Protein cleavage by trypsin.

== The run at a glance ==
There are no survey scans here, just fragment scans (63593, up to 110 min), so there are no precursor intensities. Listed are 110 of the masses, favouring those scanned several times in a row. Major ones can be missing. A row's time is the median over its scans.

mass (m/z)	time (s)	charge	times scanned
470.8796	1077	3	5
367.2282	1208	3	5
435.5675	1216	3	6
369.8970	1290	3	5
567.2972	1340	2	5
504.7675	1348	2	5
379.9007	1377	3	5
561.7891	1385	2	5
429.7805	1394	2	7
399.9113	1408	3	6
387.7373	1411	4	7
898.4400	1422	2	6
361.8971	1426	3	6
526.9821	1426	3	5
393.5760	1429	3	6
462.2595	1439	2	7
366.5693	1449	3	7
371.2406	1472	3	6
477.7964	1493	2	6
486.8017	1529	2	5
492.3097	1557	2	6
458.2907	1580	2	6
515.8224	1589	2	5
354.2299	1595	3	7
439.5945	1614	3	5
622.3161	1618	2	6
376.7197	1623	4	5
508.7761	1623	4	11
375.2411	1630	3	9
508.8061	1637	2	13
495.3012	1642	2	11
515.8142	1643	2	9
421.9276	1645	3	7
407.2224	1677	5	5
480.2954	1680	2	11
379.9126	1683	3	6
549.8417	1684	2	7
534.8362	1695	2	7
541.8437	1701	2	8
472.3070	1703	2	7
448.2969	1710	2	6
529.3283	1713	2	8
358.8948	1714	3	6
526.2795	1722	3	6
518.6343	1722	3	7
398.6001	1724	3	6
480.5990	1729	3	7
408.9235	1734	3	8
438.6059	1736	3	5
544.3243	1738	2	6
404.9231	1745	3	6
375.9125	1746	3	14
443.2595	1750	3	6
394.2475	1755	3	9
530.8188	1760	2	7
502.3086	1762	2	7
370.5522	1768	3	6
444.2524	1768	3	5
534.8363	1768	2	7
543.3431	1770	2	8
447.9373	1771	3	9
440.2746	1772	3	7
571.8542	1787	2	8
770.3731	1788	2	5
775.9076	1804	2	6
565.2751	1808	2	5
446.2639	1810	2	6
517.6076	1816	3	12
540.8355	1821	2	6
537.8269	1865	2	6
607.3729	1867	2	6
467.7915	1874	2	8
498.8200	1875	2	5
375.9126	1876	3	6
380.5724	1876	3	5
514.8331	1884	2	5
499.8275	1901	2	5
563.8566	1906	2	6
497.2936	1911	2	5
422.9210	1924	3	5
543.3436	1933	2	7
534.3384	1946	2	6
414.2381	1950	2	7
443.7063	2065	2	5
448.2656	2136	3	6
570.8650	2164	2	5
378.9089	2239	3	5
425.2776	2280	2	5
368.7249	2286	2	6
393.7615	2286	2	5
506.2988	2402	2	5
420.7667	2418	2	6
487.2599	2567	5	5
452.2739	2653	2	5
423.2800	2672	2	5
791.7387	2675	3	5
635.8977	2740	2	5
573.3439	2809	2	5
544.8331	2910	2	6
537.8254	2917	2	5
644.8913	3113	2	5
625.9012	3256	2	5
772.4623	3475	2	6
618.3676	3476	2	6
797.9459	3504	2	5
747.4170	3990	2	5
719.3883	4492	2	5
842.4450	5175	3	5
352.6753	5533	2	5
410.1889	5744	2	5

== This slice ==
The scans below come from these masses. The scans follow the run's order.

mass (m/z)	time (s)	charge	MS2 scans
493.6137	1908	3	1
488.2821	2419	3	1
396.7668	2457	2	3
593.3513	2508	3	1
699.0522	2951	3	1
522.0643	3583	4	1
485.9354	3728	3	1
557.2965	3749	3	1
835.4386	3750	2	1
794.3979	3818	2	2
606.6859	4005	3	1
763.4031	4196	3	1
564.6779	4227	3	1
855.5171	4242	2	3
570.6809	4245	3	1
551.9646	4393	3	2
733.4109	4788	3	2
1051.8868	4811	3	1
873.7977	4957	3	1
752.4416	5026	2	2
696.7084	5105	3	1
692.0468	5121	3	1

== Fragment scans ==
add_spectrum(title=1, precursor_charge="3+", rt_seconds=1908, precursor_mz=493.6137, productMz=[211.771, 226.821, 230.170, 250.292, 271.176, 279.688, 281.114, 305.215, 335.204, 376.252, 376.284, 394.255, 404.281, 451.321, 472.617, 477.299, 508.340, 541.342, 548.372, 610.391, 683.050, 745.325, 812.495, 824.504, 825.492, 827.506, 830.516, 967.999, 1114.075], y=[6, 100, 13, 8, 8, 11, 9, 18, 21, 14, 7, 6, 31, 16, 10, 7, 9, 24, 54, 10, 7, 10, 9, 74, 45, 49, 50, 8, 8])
Putative peptide: [TMTpro]-VHQM[Oxidation]DPK[TMTpro]
Reliability: confident
Assigned peaks:
548.372  y_2
404.281  b_1
541.342  b_2
335.204  b_3^2+
305.215  tag ion
451.321  y_1
271.176  b_2^2+
376.284  a_1

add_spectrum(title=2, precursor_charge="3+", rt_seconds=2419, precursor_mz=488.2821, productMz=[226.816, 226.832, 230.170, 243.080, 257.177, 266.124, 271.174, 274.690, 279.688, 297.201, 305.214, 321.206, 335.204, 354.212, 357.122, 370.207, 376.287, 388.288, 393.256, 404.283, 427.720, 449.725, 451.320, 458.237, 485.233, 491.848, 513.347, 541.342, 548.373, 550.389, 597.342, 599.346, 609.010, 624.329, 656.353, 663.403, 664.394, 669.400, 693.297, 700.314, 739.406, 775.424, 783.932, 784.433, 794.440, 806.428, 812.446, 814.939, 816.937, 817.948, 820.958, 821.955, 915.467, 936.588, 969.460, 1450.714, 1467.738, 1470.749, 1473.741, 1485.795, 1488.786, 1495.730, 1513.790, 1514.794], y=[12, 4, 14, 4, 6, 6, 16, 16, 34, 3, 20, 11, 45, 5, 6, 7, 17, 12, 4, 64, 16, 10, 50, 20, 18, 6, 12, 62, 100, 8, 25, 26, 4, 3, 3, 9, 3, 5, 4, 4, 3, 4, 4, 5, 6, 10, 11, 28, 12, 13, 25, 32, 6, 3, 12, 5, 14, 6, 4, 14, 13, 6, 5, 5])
Relative to scan 1, the neutral mass is about 15.99 Da lighter. Recurring here: scan 1's b_1, b_2, b_2^2+, b_3^2+, y_1 and y_2.
Putative peptide: [TMTpro]-VHQMDPK[TMTpro]
Reliability: confident
Assigned peaks:
548.373  y_2
404.283  b_1
541.342  b_2
451.320  y_1
335.204  b_3^2+
305.214  tag ion
458.237  b_5^2+
376.287  a_1
271.174  b_2^2+
274.690  y_2^2+
513.347  a_2
449.725  b_5-17^2+
663.403  y_3
794.440  y_4
915.467  b_5
266.124  HQ internal
669.400  b_3

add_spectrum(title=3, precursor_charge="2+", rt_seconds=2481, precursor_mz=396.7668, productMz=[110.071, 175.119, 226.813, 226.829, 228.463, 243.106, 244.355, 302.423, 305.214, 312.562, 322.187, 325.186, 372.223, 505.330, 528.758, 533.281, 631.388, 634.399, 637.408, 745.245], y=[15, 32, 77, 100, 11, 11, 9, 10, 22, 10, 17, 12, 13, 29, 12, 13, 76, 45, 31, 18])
Putative peptide: unknown

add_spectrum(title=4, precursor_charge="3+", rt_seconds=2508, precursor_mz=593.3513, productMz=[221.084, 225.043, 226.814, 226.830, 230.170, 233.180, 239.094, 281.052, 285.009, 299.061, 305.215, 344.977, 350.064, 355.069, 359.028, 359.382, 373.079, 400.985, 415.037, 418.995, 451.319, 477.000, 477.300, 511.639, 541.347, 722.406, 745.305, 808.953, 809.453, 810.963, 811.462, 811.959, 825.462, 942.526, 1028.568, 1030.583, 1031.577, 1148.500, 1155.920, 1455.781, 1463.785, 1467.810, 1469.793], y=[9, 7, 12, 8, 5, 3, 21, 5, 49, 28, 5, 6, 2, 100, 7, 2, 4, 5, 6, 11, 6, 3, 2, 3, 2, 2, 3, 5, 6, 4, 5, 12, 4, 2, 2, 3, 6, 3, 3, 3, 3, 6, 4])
Putative peptide: unassigned

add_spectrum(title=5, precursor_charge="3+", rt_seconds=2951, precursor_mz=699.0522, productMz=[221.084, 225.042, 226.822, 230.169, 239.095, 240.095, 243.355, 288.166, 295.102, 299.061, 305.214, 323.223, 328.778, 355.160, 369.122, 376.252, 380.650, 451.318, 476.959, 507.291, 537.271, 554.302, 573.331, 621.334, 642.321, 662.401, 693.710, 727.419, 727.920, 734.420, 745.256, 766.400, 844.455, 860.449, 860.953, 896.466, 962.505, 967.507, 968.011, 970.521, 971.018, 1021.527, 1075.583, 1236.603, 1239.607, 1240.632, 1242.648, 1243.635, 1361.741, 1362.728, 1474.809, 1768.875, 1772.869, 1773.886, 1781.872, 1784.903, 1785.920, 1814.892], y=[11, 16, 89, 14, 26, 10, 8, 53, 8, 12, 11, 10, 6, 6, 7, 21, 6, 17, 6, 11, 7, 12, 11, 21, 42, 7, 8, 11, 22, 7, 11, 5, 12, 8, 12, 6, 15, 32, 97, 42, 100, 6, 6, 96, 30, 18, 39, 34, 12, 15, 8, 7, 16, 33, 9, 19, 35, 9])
Putative peptide: [TMTpro]-AMNISEAK[TMTpro]PQEP[Oxidation]R
Reliability: likely
Assigned peaks:
288.166  y_2
642.321  y_5
621.334  b_3
376.252  b_1
1361.741  y_9
860.953  y_12^2+ iso1
727.419  b_8^2+
507.291  b_2
573.331  y_7^2+
305.214  tag ion
860.449  y_12^2+
1474.809  y_10
734.420  b_4
1021.527  b_7

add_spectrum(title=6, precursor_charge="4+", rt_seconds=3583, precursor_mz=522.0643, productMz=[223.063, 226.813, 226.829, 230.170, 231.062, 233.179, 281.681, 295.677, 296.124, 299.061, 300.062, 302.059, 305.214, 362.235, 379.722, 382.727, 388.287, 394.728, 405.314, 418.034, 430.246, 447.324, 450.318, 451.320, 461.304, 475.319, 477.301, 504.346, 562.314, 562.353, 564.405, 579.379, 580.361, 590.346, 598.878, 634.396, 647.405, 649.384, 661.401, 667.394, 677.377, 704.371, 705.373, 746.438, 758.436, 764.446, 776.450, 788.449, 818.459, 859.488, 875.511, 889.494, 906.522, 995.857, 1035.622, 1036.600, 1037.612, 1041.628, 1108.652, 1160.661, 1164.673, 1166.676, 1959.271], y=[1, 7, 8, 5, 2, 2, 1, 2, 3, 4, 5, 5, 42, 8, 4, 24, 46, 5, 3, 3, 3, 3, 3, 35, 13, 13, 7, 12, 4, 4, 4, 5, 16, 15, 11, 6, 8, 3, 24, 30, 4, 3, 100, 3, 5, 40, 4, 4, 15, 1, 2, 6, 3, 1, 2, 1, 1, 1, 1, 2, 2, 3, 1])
Putative peptide: [TMTpro]-GLDDLAK[TMTpro]PSEK[TMTpro]
Reliability: confident
Assigned peaks:
705.373  b_4
305.214  tag ion
764.446  y_4
451.320  y_1
667.394  y_3
661.401  b_7^2+
382.727  y_4^2+
580.361  y_2
590.346  b_3
818.459  b_5
475.319  b_2
504.346  AK[TMTpro] internal
598.878  y_5^2+
362.235  b_1
634.396  y_6^2+
889.494  b_6
562.353  a_3
677.377  a_4
649.384  y_3-18
746.438  y_4-18
447.324  a_2
231.062  DD internal
281.681  y_2-18^2+

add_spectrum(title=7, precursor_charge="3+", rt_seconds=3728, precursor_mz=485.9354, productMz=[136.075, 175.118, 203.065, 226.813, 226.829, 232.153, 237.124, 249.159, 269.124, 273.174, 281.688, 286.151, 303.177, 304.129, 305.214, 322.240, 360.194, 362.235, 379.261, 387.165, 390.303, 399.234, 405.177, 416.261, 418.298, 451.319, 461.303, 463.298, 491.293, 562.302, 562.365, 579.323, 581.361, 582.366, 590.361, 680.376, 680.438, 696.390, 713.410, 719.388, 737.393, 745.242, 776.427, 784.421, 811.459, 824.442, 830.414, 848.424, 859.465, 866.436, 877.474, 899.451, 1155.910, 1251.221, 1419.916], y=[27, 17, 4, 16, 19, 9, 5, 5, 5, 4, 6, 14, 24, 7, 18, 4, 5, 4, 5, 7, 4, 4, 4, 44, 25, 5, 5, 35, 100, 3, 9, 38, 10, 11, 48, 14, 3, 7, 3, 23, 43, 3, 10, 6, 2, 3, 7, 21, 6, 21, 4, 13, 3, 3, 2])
Putative peptide: [TMTpro]-WVEGTYIQR
Reliability: confident
Assigned peaks:
491.293  b_1
590.361  b_2
416.261  y_3
737.393  y_6
579.323  y_4
463.298  a_1
136.075  immonium Y
303.177  y_2
719.388  y_6-18
866.436  y_7
848.424  y_7-18
305.214  tag ion
175.118  y_1
680.376  y_5
286.151  y_2-17
776.427  b_4
562.365  a_2
859.465  b_5-18
360.194  y_6-18^2+
877.474  b_5
399.234  y_3-17
562.302  y_4-17

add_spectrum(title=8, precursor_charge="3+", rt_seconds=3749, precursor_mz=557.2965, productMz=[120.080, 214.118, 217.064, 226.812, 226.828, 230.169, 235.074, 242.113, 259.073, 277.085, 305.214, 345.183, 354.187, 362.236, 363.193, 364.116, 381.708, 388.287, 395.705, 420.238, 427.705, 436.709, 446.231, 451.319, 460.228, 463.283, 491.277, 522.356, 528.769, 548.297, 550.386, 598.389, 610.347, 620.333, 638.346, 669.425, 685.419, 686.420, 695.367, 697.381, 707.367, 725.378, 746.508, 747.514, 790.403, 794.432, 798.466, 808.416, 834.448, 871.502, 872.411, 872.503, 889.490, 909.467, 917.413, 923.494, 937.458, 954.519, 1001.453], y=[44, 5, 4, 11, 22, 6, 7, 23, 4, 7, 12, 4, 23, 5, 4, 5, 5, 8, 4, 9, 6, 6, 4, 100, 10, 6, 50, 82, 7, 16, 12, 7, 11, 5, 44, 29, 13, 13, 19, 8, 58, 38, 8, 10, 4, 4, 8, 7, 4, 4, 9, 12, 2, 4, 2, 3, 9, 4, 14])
Putative peptide: [TMTpro]-GEFSM[Oxidation]EFAK[TMTpro]
Reliability: confident
Assigned peaks:
451.319  y_1
522.356  y_2
707.367  b_4-18
491.277  b_2
638.346  b_3
120.080  immonium F
725.378  b_4
669.425  y_3
1001.453  b_6
305.214  tag ion
610.347  a_3
937.458  b_6-64
872.411  b_5
697.381  a_4
798.466  y_4
808.416  b_5-64
277.085  M[Oxidation]E internal
235.074  SM[Oxidation] internal
463.283  a_2
364.116  SM[Oxidation]E internal
362.236  b_1
620.333  b_3-18
217.064  SM[Oxidation]-18 internal
259.073  M[Oxidation]E-18 internal

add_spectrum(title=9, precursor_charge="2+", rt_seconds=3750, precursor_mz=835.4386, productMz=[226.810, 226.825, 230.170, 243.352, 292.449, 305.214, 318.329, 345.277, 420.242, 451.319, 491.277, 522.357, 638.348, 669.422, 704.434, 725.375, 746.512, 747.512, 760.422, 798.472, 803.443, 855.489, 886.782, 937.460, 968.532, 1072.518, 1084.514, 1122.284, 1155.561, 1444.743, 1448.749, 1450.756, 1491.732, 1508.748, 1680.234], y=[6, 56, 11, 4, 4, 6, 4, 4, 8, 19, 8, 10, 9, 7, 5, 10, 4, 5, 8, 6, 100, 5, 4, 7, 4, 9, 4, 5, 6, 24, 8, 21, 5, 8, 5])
The same neutral mass as scan 8, in a different charge state and at about the same time. Shared peaks include scan 8's b_2, b_3, b_4, y_1, y_2, y_3 and y_4.
Putative peptide: [TMTpro]-GEFSM[Oxidation]EFAK[TMTpro]
Reliability: confident
Assigned peaks:
803.443  p-64^2+
451.319  y_1
522.357  y_2
725.375  b_4
638.348  b_3
491.277  b_2
669.422  y_3
937.460  b_6-64
305.214  tag ion
1155.561  b_8-64
798.472  y_4
968.532  y_6-64

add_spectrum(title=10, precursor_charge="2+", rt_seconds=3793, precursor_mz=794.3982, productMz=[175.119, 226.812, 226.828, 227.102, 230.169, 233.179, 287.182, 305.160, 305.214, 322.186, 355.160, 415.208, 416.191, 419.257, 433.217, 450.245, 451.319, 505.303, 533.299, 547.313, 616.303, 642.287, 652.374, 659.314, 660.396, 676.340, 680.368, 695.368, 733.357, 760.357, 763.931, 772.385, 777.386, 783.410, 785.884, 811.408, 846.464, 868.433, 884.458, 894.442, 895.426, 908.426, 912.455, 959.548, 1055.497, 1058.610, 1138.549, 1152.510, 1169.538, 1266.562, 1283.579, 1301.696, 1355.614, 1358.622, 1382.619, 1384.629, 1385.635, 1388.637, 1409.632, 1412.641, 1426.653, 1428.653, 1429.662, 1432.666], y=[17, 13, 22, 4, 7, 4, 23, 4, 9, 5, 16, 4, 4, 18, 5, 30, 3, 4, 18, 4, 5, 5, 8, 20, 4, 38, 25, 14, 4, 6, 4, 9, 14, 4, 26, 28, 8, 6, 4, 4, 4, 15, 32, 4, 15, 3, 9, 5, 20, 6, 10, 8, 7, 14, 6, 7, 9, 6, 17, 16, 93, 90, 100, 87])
Putative peptide: [TMTpro]-NNFMTPEQFR
Reliability: confident
Assigned peaks:
676.340  y_5
912.455  b_5
450.245  y_3
811.408  b_4
785.884  p-17^2+
680.368  b_3
1169.538  y_9
659.314  y_5-17
419.257  b_1
533.299  b_2
175.119  y_1
355.160  PEQ internal
1055.497  y_8
908.426  y_7
777.386  y_6
1138.549  b_7
305.214  tag ion
652.374  a_3
760.357  y_6-17
1152.510  y_9-17
322.186  y_2
433.217  y_3-17
783.410  a_4
305.160  y_2-17
895.426  b_5-17
505.303  a_2
894.442  b_5-18
884.458  a_5

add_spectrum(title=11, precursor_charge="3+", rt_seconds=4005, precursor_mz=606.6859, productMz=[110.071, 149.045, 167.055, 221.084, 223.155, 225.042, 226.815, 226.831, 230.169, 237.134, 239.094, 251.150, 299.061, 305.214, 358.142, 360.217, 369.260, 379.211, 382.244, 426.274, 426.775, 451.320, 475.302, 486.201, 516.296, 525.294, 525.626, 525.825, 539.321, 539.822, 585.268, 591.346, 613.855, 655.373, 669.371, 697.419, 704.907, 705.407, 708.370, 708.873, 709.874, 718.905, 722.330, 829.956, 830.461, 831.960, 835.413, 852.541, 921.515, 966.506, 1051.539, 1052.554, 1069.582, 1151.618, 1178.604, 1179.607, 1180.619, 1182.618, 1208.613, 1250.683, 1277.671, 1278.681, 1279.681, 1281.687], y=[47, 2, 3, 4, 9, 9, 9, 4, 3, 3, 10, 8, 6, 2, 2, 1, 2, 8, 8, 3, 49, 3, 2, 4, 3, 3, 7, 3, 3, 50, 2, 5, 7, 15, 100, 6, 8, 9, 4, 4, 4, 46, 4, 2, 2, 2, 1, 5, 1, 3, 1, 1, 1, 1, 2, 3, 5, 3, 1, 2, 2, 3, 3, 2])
Putative peptide: [TMTpro]-K[TMTpro]DPEMQVHIL
Reliability: confident
Assigned peaks:
669.371  b_6^2+
539.822  b_4^2+
426.775  b_2^2+
110.071  immonium H
718.905  b_7^2+
223.155  HI-28 internal
251.150  HI internal
382.244  y_3
852.541  b_2
486.201  PEMQ internal
722.330  PEMQVH internal
237.134  VH internal
966.506  y_8
585.268  PEMQV internal
305.214  tag ion
475.302  b_3^2+
358.142  PEM internal
369.260  b_1^2+

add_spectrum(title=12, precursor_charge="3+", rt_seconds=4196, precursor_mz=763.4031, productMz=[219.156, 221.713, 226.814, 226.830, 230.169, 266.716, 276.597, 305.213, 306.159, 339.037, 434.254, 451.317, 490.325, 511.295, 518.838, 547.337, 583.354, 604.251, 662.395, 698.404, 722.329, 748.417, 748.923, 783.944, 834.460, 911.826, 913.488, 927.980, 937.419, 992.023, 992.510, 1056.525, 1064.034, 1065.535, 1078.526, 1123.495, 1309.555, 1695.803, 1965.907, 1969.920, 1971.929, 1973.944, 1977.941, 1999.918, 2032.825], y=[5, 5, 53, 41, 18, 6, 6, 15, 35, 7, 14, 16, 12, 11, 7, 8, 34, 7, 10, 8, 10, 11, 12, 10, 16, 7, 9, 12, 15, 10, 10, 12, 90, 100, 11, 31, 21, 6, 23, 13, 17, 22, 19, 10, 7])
Putative peptide: [TMTpro]-EIK[TMTpro]GEWGSATWEMR
Reliability: confident
Assigned peaks:
306.159  y_2
583.354  b_5^2+
1123.495  y_9
1309.555  y_11
834.460  b_10^2+
305.213  tag ion
937.419  y_8
434.254  b_1
927.980  y_13^2+
748.923  b_8^2+ iso1
490.325  b_3^2+
748.417  b_8^2+
992.023  b_12^2+
722.329  y_5
783.944  b_9^2+
547.337  b_2
604.251  y_4-17
518.838  b_4^2+

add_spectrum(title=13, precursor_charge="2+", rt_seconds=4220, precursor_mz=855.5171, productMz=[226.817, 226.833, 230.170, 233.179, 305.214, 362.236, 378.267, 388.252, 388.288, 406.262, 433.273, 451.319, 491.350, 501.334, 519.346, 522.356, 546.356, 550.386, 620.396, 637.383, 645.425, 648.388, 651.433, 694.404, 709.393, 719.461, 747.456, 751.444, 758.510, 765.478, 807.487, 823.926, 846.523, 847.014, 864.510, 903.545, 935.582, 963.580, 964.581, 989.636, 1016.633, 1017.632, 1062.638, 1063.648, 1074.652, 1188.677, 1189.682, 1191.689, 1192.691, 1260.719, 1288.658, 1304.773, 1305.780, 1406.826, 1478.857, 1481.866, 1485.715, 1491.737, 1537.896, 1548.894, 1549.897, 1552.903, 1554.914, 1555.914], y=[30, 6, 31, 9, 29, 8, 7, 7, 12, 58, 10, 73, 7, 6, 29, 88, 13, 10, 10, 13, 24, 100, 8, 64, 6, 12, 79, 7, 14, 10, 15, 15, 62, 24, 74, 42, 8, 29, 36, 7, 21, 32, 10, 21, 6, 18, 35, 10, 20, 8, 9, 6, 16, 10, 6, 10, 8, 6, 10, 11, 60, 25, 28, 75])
Putative peptide: [TMTpro]-TIEVVGIGDAK[TMTpro]
Reliability: confident
Assigned peaks:
648.388  b_3
522.356  y_2
747.456  b_4
864.510  y_6
451.319  y_1
694.404  y_4
846.523  b_5
406.262  b_1
903.545  b_6
964.581  y_7 iso1
305.214  tag ion
963.580  y_7
519.346  b_2
1016.633  b_7
1188.677  b_9
807.487  y_5
637.383  y_3
719.461  a_4
1062.638  y_8
1191.689  y_9
620.396  a_3
378.267  a_1
491.350  a_2
1304.773  y_10
501.334  b_2-18

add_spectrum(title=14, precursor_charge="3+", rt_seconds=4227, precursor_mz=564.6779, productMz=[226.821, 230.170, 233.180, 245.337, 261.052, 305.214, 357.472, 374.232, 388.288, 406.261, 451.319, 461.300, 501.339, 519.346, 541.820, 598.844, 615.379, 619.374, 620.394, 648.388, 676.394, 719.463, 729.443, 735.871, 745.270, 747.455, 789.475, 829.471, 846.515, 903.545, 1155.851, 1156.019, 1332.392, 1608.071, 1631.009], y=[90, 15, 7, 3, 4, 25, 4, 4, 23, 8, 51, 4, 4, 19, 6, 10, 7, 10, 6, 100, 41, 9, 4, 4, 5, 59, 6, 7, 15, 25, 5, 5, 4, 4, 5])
Relative to scan 13, this peptide measures about 18.01 Da lighter. Recurring here: scan 13's b_1, b_2, b_3, b_4, b_6 and y_1. Shifted by that mass: scan 13's y_3 to 619.374, y_4 to 676.394, y_5 to 789.475.
Putative peptide: [TMTpro]-TIEVVGIGD[Dehydrated]AK[TMTpro]
Reliability: probable
Assigned peaks:
648.388  b_3
747.455  b_4
451.319  y_1
676.394  y_4
903.545  b_6
305.214  tag ion
519.346  b_2
846.515  p^2+
619.374  y_3
719.463  a_4
406.261  b_1
829.471  y_6-17
620.394  a_3
789.475  y_5
501.339  b_2-18
729.443  b_4-18

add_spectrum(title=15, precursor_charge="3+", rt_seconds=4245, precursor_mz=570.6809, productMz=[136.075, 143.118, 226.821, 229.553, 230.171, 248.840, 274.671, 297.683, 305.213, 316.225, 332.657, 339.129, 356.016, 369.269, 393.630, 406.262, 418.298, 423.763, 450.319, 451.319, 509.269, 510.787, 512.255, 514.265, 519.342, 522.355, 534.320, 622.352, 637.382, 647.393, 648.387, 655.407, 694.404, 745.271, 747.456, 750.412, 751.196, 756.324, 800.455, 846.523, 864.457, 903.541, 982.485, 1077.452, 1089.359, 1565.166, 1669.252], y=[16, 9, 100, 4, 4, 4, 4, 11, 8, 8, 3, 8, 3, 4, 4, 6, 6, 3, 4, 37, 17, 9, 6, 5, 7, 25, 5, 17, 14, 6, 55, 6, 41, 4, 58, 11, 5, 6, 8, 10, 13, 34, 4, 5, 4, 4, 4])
Same neutral mass as scan 13, at another charge and at about the same time. Shared peaks include scan 13's b_3, b_4, b_5, b_6, y_1, y_2, y_3 and y_4.
Putative peptide: [TMTpro]-TIEVVGIGDAK[TMTpro]
Reliability: confident
Assigned peaks:
747.456  b_4
648.387  b_3
694.404  y_4
451.319  y_1
903.541  b_6
522.355  y_2
637.382  y_3
846.523  b_5
305.213  tag ion
519.342  b_2
406.262  b_1

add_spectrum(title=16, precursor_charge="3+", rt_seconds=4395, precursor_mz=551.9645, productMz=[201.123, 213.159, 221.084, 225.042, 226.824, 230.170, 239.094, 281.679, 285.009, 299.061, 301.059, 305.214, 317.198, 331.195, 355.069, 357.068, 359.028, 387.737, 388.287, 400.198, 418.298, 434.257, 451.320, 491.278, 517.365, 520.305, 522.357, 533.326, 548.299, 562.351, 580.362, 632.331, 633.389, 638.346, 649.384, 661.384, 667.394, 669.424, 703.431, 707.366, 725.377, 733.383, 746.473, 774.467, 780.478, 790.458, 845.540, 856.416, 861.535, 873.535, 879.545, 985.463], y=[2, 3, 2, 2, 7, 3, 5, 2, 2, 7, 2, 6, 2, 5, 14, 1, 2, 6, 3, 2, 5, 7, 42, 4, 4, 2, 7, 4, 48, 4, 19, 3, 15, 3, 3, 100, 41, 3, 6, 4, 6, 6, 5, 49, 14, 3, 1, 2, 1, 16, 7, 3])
Compared with scan 9, this peptide measures about 15.99 Da lighter. Shared peaks include scan 9's b_2, b_3, b_4, y_1, y_2 and y_3.
Putative peptide: [TMTpro]-GEFSMEFAK[TMTpro]
Reliability: probable
Assigned peaks:
451.320  y_1
522.357  y_2
725.377  b_4
305.214  tag ion
707.366  b_4-18
491.278  b_2
669.424  y_3
985.463  b_6
638.346  b_3
856.416  b_5
Looks chimeric with: [TMTpro]-ENLIVLSEK[TMTpro] (3+, m/z 551.67): b_2 548.299, y_2 580.362, b_3 661.384, y_3 667.394, b_4 774.467, y_4 780.478, b_5 873.535, y_5 879.545

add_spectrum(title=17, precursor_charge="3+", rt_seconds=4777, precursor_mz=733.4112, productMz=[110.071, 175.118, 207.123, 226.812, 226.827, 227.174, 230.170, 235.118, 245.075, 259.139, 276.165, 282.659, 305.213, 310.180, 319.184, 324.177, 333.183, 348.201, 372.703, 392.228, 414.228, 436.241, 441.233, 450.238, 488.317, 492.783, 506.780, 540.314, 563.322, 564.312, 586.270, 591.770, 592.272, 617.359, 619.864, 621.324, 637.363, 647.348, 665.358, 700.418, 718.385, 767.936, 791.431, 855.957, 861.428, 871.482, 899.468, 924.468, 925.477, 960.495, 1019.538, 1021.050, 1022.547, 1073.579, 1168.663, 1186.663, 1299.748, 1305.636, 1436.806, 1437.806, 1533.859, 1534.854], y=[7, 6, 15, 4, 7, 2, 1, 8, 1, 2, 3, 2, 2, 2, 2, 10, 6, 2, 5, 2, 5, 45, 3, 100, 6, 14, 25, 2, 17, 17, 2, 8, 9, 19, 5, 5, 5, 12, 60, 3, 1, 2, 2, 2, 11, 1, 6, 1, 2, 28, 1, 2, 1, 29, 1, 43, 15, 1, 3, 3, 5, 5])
Putative peptide: [TMTpro]-MQTPHILIVEDELVTR
Reliability: confident
Assigned peaks:
450.238  b_5^2+
665.358  b_3
1186.663  y_10
1073.579  y_9
960.495  y_8
506.780  b_6^2+
617.359  y_5
564.312  b_2
563.322  b_7^2+
1299.748  y_11
207.123  PH-28 internal
647.348  b_3-18
861.428  y_7
235.118  PH internal
110.071  immonium H
899.468  b_5
175.118  y_1
488.317  y_4
1534.854  y_13 iso1
637.363  a_3
619.864  b_8^2+
1533.859  y_13
441.233  b_5-18^2+
1437.806  y_12 iso1
1436.806  y_12
276.165  y_2
227.174  IL internal
259.139  y_2-17
348.201  PHI internal
305.213  tag ion
791.431  b_11^2+
855.957  b_12^2+
245.075  ED internal
1168.663  y_10-18

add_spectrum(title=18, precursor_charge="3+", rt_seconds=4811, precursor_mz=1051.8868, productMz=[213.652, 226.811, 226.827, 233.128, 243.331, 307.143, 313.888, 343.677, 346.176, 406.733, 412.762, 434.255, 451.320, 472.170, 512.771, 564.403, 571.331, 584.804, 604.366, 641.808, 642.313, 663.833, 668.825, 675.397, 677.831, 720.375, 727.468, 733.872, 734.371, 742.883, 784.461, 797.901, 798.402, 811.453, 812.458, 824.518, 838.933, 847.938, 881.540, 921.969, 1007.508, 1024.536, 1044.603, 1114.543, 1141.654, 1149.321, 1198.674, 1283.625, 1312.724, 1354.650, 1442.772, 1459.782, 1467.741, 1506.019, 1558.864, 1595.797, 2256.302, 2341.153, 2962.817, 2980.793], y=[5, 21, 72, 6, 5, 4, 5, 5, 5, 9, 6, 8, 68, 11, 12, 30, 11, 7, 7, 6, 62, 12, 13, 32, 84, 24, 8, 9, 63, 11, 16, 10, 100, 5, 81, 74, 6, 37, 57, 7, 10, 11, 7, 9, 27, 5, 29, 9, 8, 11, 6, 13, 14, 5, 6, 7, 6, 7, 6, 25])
Putative peptide: [TMTpro]-ELGAHPDSGDAIQVFNGPYGPYIK[TMTpro]
Reliability: confident
Assigned peaks:
798.402  b_13^2+
677.831  b_11^2+
812.458  b_5
824.518  y_4
451.320  y_1
734.371  b_12^2+
642.313  b_10^2+
881.540  y_5
847.938  b_14^2+
675.397  b_4
564.403  y_2
1198.674  y_8
1141.654  y_7
784.461  a_5
1467.741  b_12
1459.782  y_10
668.825  b_11-18^2+
512.771  b_7^2+
472.170  PDSGD internal
1024.536  b_7
1354.650  b_11
571.331  y_7^2+
406.733  b_5^2+
1283.625  b_10
727.468  y_3
1312.724  y_9
434.255  b_1
1044.603  y_6
584.804  b_9^2+
1595.797  b_13
604.366  b_3
1442.772  y_10-17
1558.864  y_11
838.933  b_14-18^2+
412.762  y_4^2+

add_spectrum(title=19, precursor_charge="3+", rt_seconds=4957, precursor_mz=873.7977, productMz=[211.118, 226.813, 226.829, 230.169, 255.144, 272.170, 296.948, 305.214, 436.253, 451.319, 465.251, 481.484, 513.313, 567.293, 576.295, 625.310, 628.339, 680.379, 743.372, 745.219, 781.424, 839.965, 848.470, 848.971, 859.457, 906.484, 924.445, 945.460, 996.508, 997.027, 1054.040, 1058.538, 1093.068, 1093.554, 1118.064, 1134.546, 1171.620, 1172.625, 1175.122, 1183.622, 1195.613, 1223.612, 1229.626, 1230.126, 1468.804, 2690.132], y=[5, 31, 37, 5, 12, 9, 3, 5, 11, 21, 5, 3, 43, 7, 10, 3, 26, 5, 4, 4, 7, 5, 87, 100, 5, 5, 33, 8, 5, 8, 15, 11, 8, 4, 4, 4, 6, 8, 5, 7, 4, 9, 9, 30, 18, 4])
Putative peptide: [TMTpro]-MMLEDARPSLLITTDDQLPR
Reliability: confident
Assigned peaks:
848.971  y_15^2+ iso1
848.470  y_15^2+
513.313  y_4
924.445  b_5
628.339  y_5
1468.804  y_13
1054.040  b_16^2+
255.144  y_2-17
1058.538  y_9
436.253  b_1
576.295  b_7^2+
272.170  y_2
945.460  y_8
1172.625  y_10 iso1
781.424  b_11^2+
567.293  b_2
1171.620  y_10
680.379  b_3
839.965  y_15-17^2+
305.214  tag ion
1134.546  b_7-17
1118.064  b_17^2+
743.372  y_6

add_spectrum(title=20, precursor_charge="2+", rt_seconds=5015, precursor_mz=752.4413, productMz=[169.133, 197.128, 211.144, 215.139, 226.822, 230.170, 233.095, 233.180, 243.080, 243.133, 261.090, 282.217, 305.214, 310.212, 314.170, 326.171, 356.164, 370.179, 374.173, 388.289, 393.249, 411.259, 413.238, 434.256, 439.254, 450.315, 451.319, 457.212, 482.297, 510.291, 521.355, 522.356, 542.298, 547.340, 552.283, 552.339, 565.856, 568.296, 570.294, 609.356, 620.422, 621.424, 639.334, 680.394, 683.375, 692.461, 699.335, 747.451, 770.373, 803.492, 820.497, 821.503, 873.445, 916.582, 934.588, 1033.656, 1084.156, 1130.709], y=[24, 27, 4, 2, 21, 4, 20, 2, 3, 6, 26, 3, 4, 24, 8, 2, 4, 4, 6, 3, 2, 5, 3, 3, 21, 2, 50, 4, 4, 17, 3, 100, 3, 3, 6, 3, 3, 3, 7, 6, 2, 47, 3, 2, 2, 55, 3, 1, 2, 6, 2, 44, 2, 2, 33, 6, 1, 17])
Putative peptide: EMLPVLEAVAK[TMTpro]
Reliability: confident
Assigned peaks:
522.356  y_2
692.461  y_4
451.319  y_1
621.424  y_3
821.503  y_5
934.588  y_6
197.128  PV internal
261.090  b_2
310.212  LPV internal
169.133  PV-28 internal
439.254  PVLE internal
233.095  a_2
510.291  PVLEA internal
1130.709  y_8
314.170  LEA internal
570.294  b_5
243.133  LE internal
609.356  PVLEAV internal
803.492  y_5-18
374.173  b_3
1033.656  y_7
552.283  b_5-18
411.259  y_5^2+
305.214  tag ion
356.164  b_3-18
211.144  LP internal
565.856  y_8^2+
413.238  VLEA internal
542.298  a_5
243.080  b_2-18
683.375  b_6
215.139  LE-28 internal
916.582  y_6-18

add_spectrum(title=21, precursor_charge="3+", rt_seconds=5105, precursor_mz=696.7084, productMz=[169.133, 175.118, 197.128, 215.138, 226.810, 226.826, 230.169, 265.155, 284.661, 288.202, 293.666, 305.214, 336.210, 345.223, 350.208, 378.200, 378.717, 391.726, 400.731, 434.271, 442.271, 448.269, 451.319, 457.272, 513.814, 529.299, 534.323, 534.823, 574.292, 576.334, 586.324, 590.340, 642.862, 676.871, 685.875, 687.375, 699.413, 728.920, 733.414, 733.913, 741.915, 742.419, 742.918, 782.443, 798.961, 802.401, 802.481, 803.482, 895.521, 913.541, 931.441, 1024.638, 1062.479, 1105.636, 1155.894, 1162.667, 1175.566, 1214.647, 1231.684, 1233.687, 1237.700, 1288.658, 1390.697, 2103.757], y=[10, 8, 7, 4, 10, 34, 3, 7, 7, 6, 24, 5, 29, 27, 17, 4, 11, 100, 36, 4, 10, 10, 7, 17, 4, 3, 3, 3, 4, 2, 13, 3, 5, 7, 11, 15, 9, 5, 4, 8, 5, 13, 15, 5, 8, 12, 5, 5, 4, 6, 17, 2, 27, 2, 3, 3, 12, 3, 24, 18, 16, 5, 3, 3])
Putative peptide: [TMTpro]-HSGITLLMEDLNDGLR
Reliability: confident
Assigned peaks:
391.726  b_5-18^2+
400.731  b_5^2+
345.223  y_3
1062.479  y_9
293.666  b_3^2+
350.208  b_4^2+
931.441  y_8
457.272  b_6^2+
687.375  y_6
586.324  b_3
1175.566  y_10
802.401  y_7
442.271  b_1
448.269  b_6-18^2+
699.413  b_4
175.118  y_1
265.155  b_2^2+
284.661  b_3-18^2+
197.128  IT-18 internal
288.202  y_2
913.541  b_6
782.443  b_5-18
305.214  tag ion
1288.658  y_11
215.138  IT internal
574.292  y_5
895.521  b_6-18
513.814  b_7^2+
529.299  b_2

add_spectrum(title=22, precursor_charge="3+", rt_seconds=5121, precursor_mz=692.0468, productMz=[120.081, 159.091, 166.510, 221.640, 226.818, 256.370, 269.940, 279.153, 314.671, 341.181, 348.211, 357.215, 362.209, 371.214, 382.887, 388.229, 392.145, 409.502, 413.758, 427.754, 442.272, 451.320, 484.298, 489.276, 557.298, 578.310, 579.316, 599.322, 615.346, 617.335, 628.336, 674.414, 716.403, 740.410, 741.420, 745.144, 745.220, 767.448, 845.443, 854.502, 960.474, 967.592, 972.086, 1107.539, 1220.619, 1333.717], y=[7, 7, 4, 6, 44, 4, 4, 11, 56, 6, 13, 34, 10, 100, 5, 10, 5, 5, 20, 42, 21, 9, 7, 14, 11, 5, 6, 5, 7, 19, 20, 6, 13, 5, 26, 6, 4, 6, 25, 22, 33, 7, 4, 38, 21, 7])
Putative peptide: [TMTpro]-HN[Deamidated]ALLIFDEVQTGVGR
Reliability: confident
Assigned peaks:
371.214  b_4^2+
314.671  b_3^2+
427.754  b_5^2+
1107.539  y_10
960.474  y_9
741.420  b_4
845.443  y_8
854.502  b_5
442.272  b_1
1220.619  y_11
628.336  b_3
617.335  y_6
489.276  y_5
716.403  y_7
557.298  b_2
279.153  b_2^2+
388.229  y_4
362.209  b_4-18^2+
615.346  b_8^2+
967.592  b_6
120.081  immonium F
484.298  b_6^2+
1333.717  y_12
221.640  b_1^2+
392.145  FDE internal
599.322  y_6-18

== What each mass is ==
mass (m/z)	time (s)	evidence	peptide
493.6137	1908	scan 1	[TMTpro]-VHQM[Oxidation]DPK[TMTpro]
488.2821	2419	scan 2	[TMTpro]-VHQMDPK[TMTpro]
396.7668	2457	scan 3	unknown
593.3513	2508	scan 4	unknown
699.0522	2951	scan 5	[TMTpro]-AMNISEAK[TMTpro]PQEP[Oxidation]R (uncertain)
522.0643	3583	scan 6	[TMTpro]-GLDDLAK[TMTpro]PSEK[TMTpro]
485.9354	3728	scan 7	[TMTpro]-WVEGTYIQR
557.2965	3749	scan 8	[TMTpro]-GEFSM[Oxidation]EFAK[TMTpro]
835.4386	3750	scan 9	[TMTpro]-GEFSM[Oxidation]EFAK[TMTpro]
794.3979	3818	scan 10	[TMTpro]-NNFMTPEQFR
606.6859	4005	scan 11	[TMTpro]-K[TMTpro]DPEMQVHIL
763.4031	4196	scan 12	[TMTpro]-EIK[TMTpro]GEWGSATWEMR
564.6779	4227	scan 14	[TMTpro]-TIEVVGIGD[Dehydrated]AK[TMTpro]
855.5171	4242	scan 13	[TMTpro]-TIEVVGIGDAK[TMTpro]
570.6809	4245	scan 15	[TMTpro]-TIEVVGIGDAK[TMTpro]
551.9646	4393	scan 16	[TMTpro]-GEFSMEFAK[TMTpro]
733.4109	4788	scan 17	[TMTpro]-MQTPHILIVEDELVTR
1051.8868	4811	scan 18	[TMTpro]-ELGAHPDSGDAIQVFNGPYGPYIK[TMTpro]
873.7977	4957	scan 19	[TMTpro]-MMLEDARPSLLITTDDQLPR
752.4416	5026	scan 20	EMLPVLEAVAK[TMTpro]
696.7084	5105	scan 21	[TMTpro]-HSGITLLMEDLNDGLR
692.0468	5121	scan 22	[TMTpro]-HN[Deamidated]ALLIFDEVQTGVGR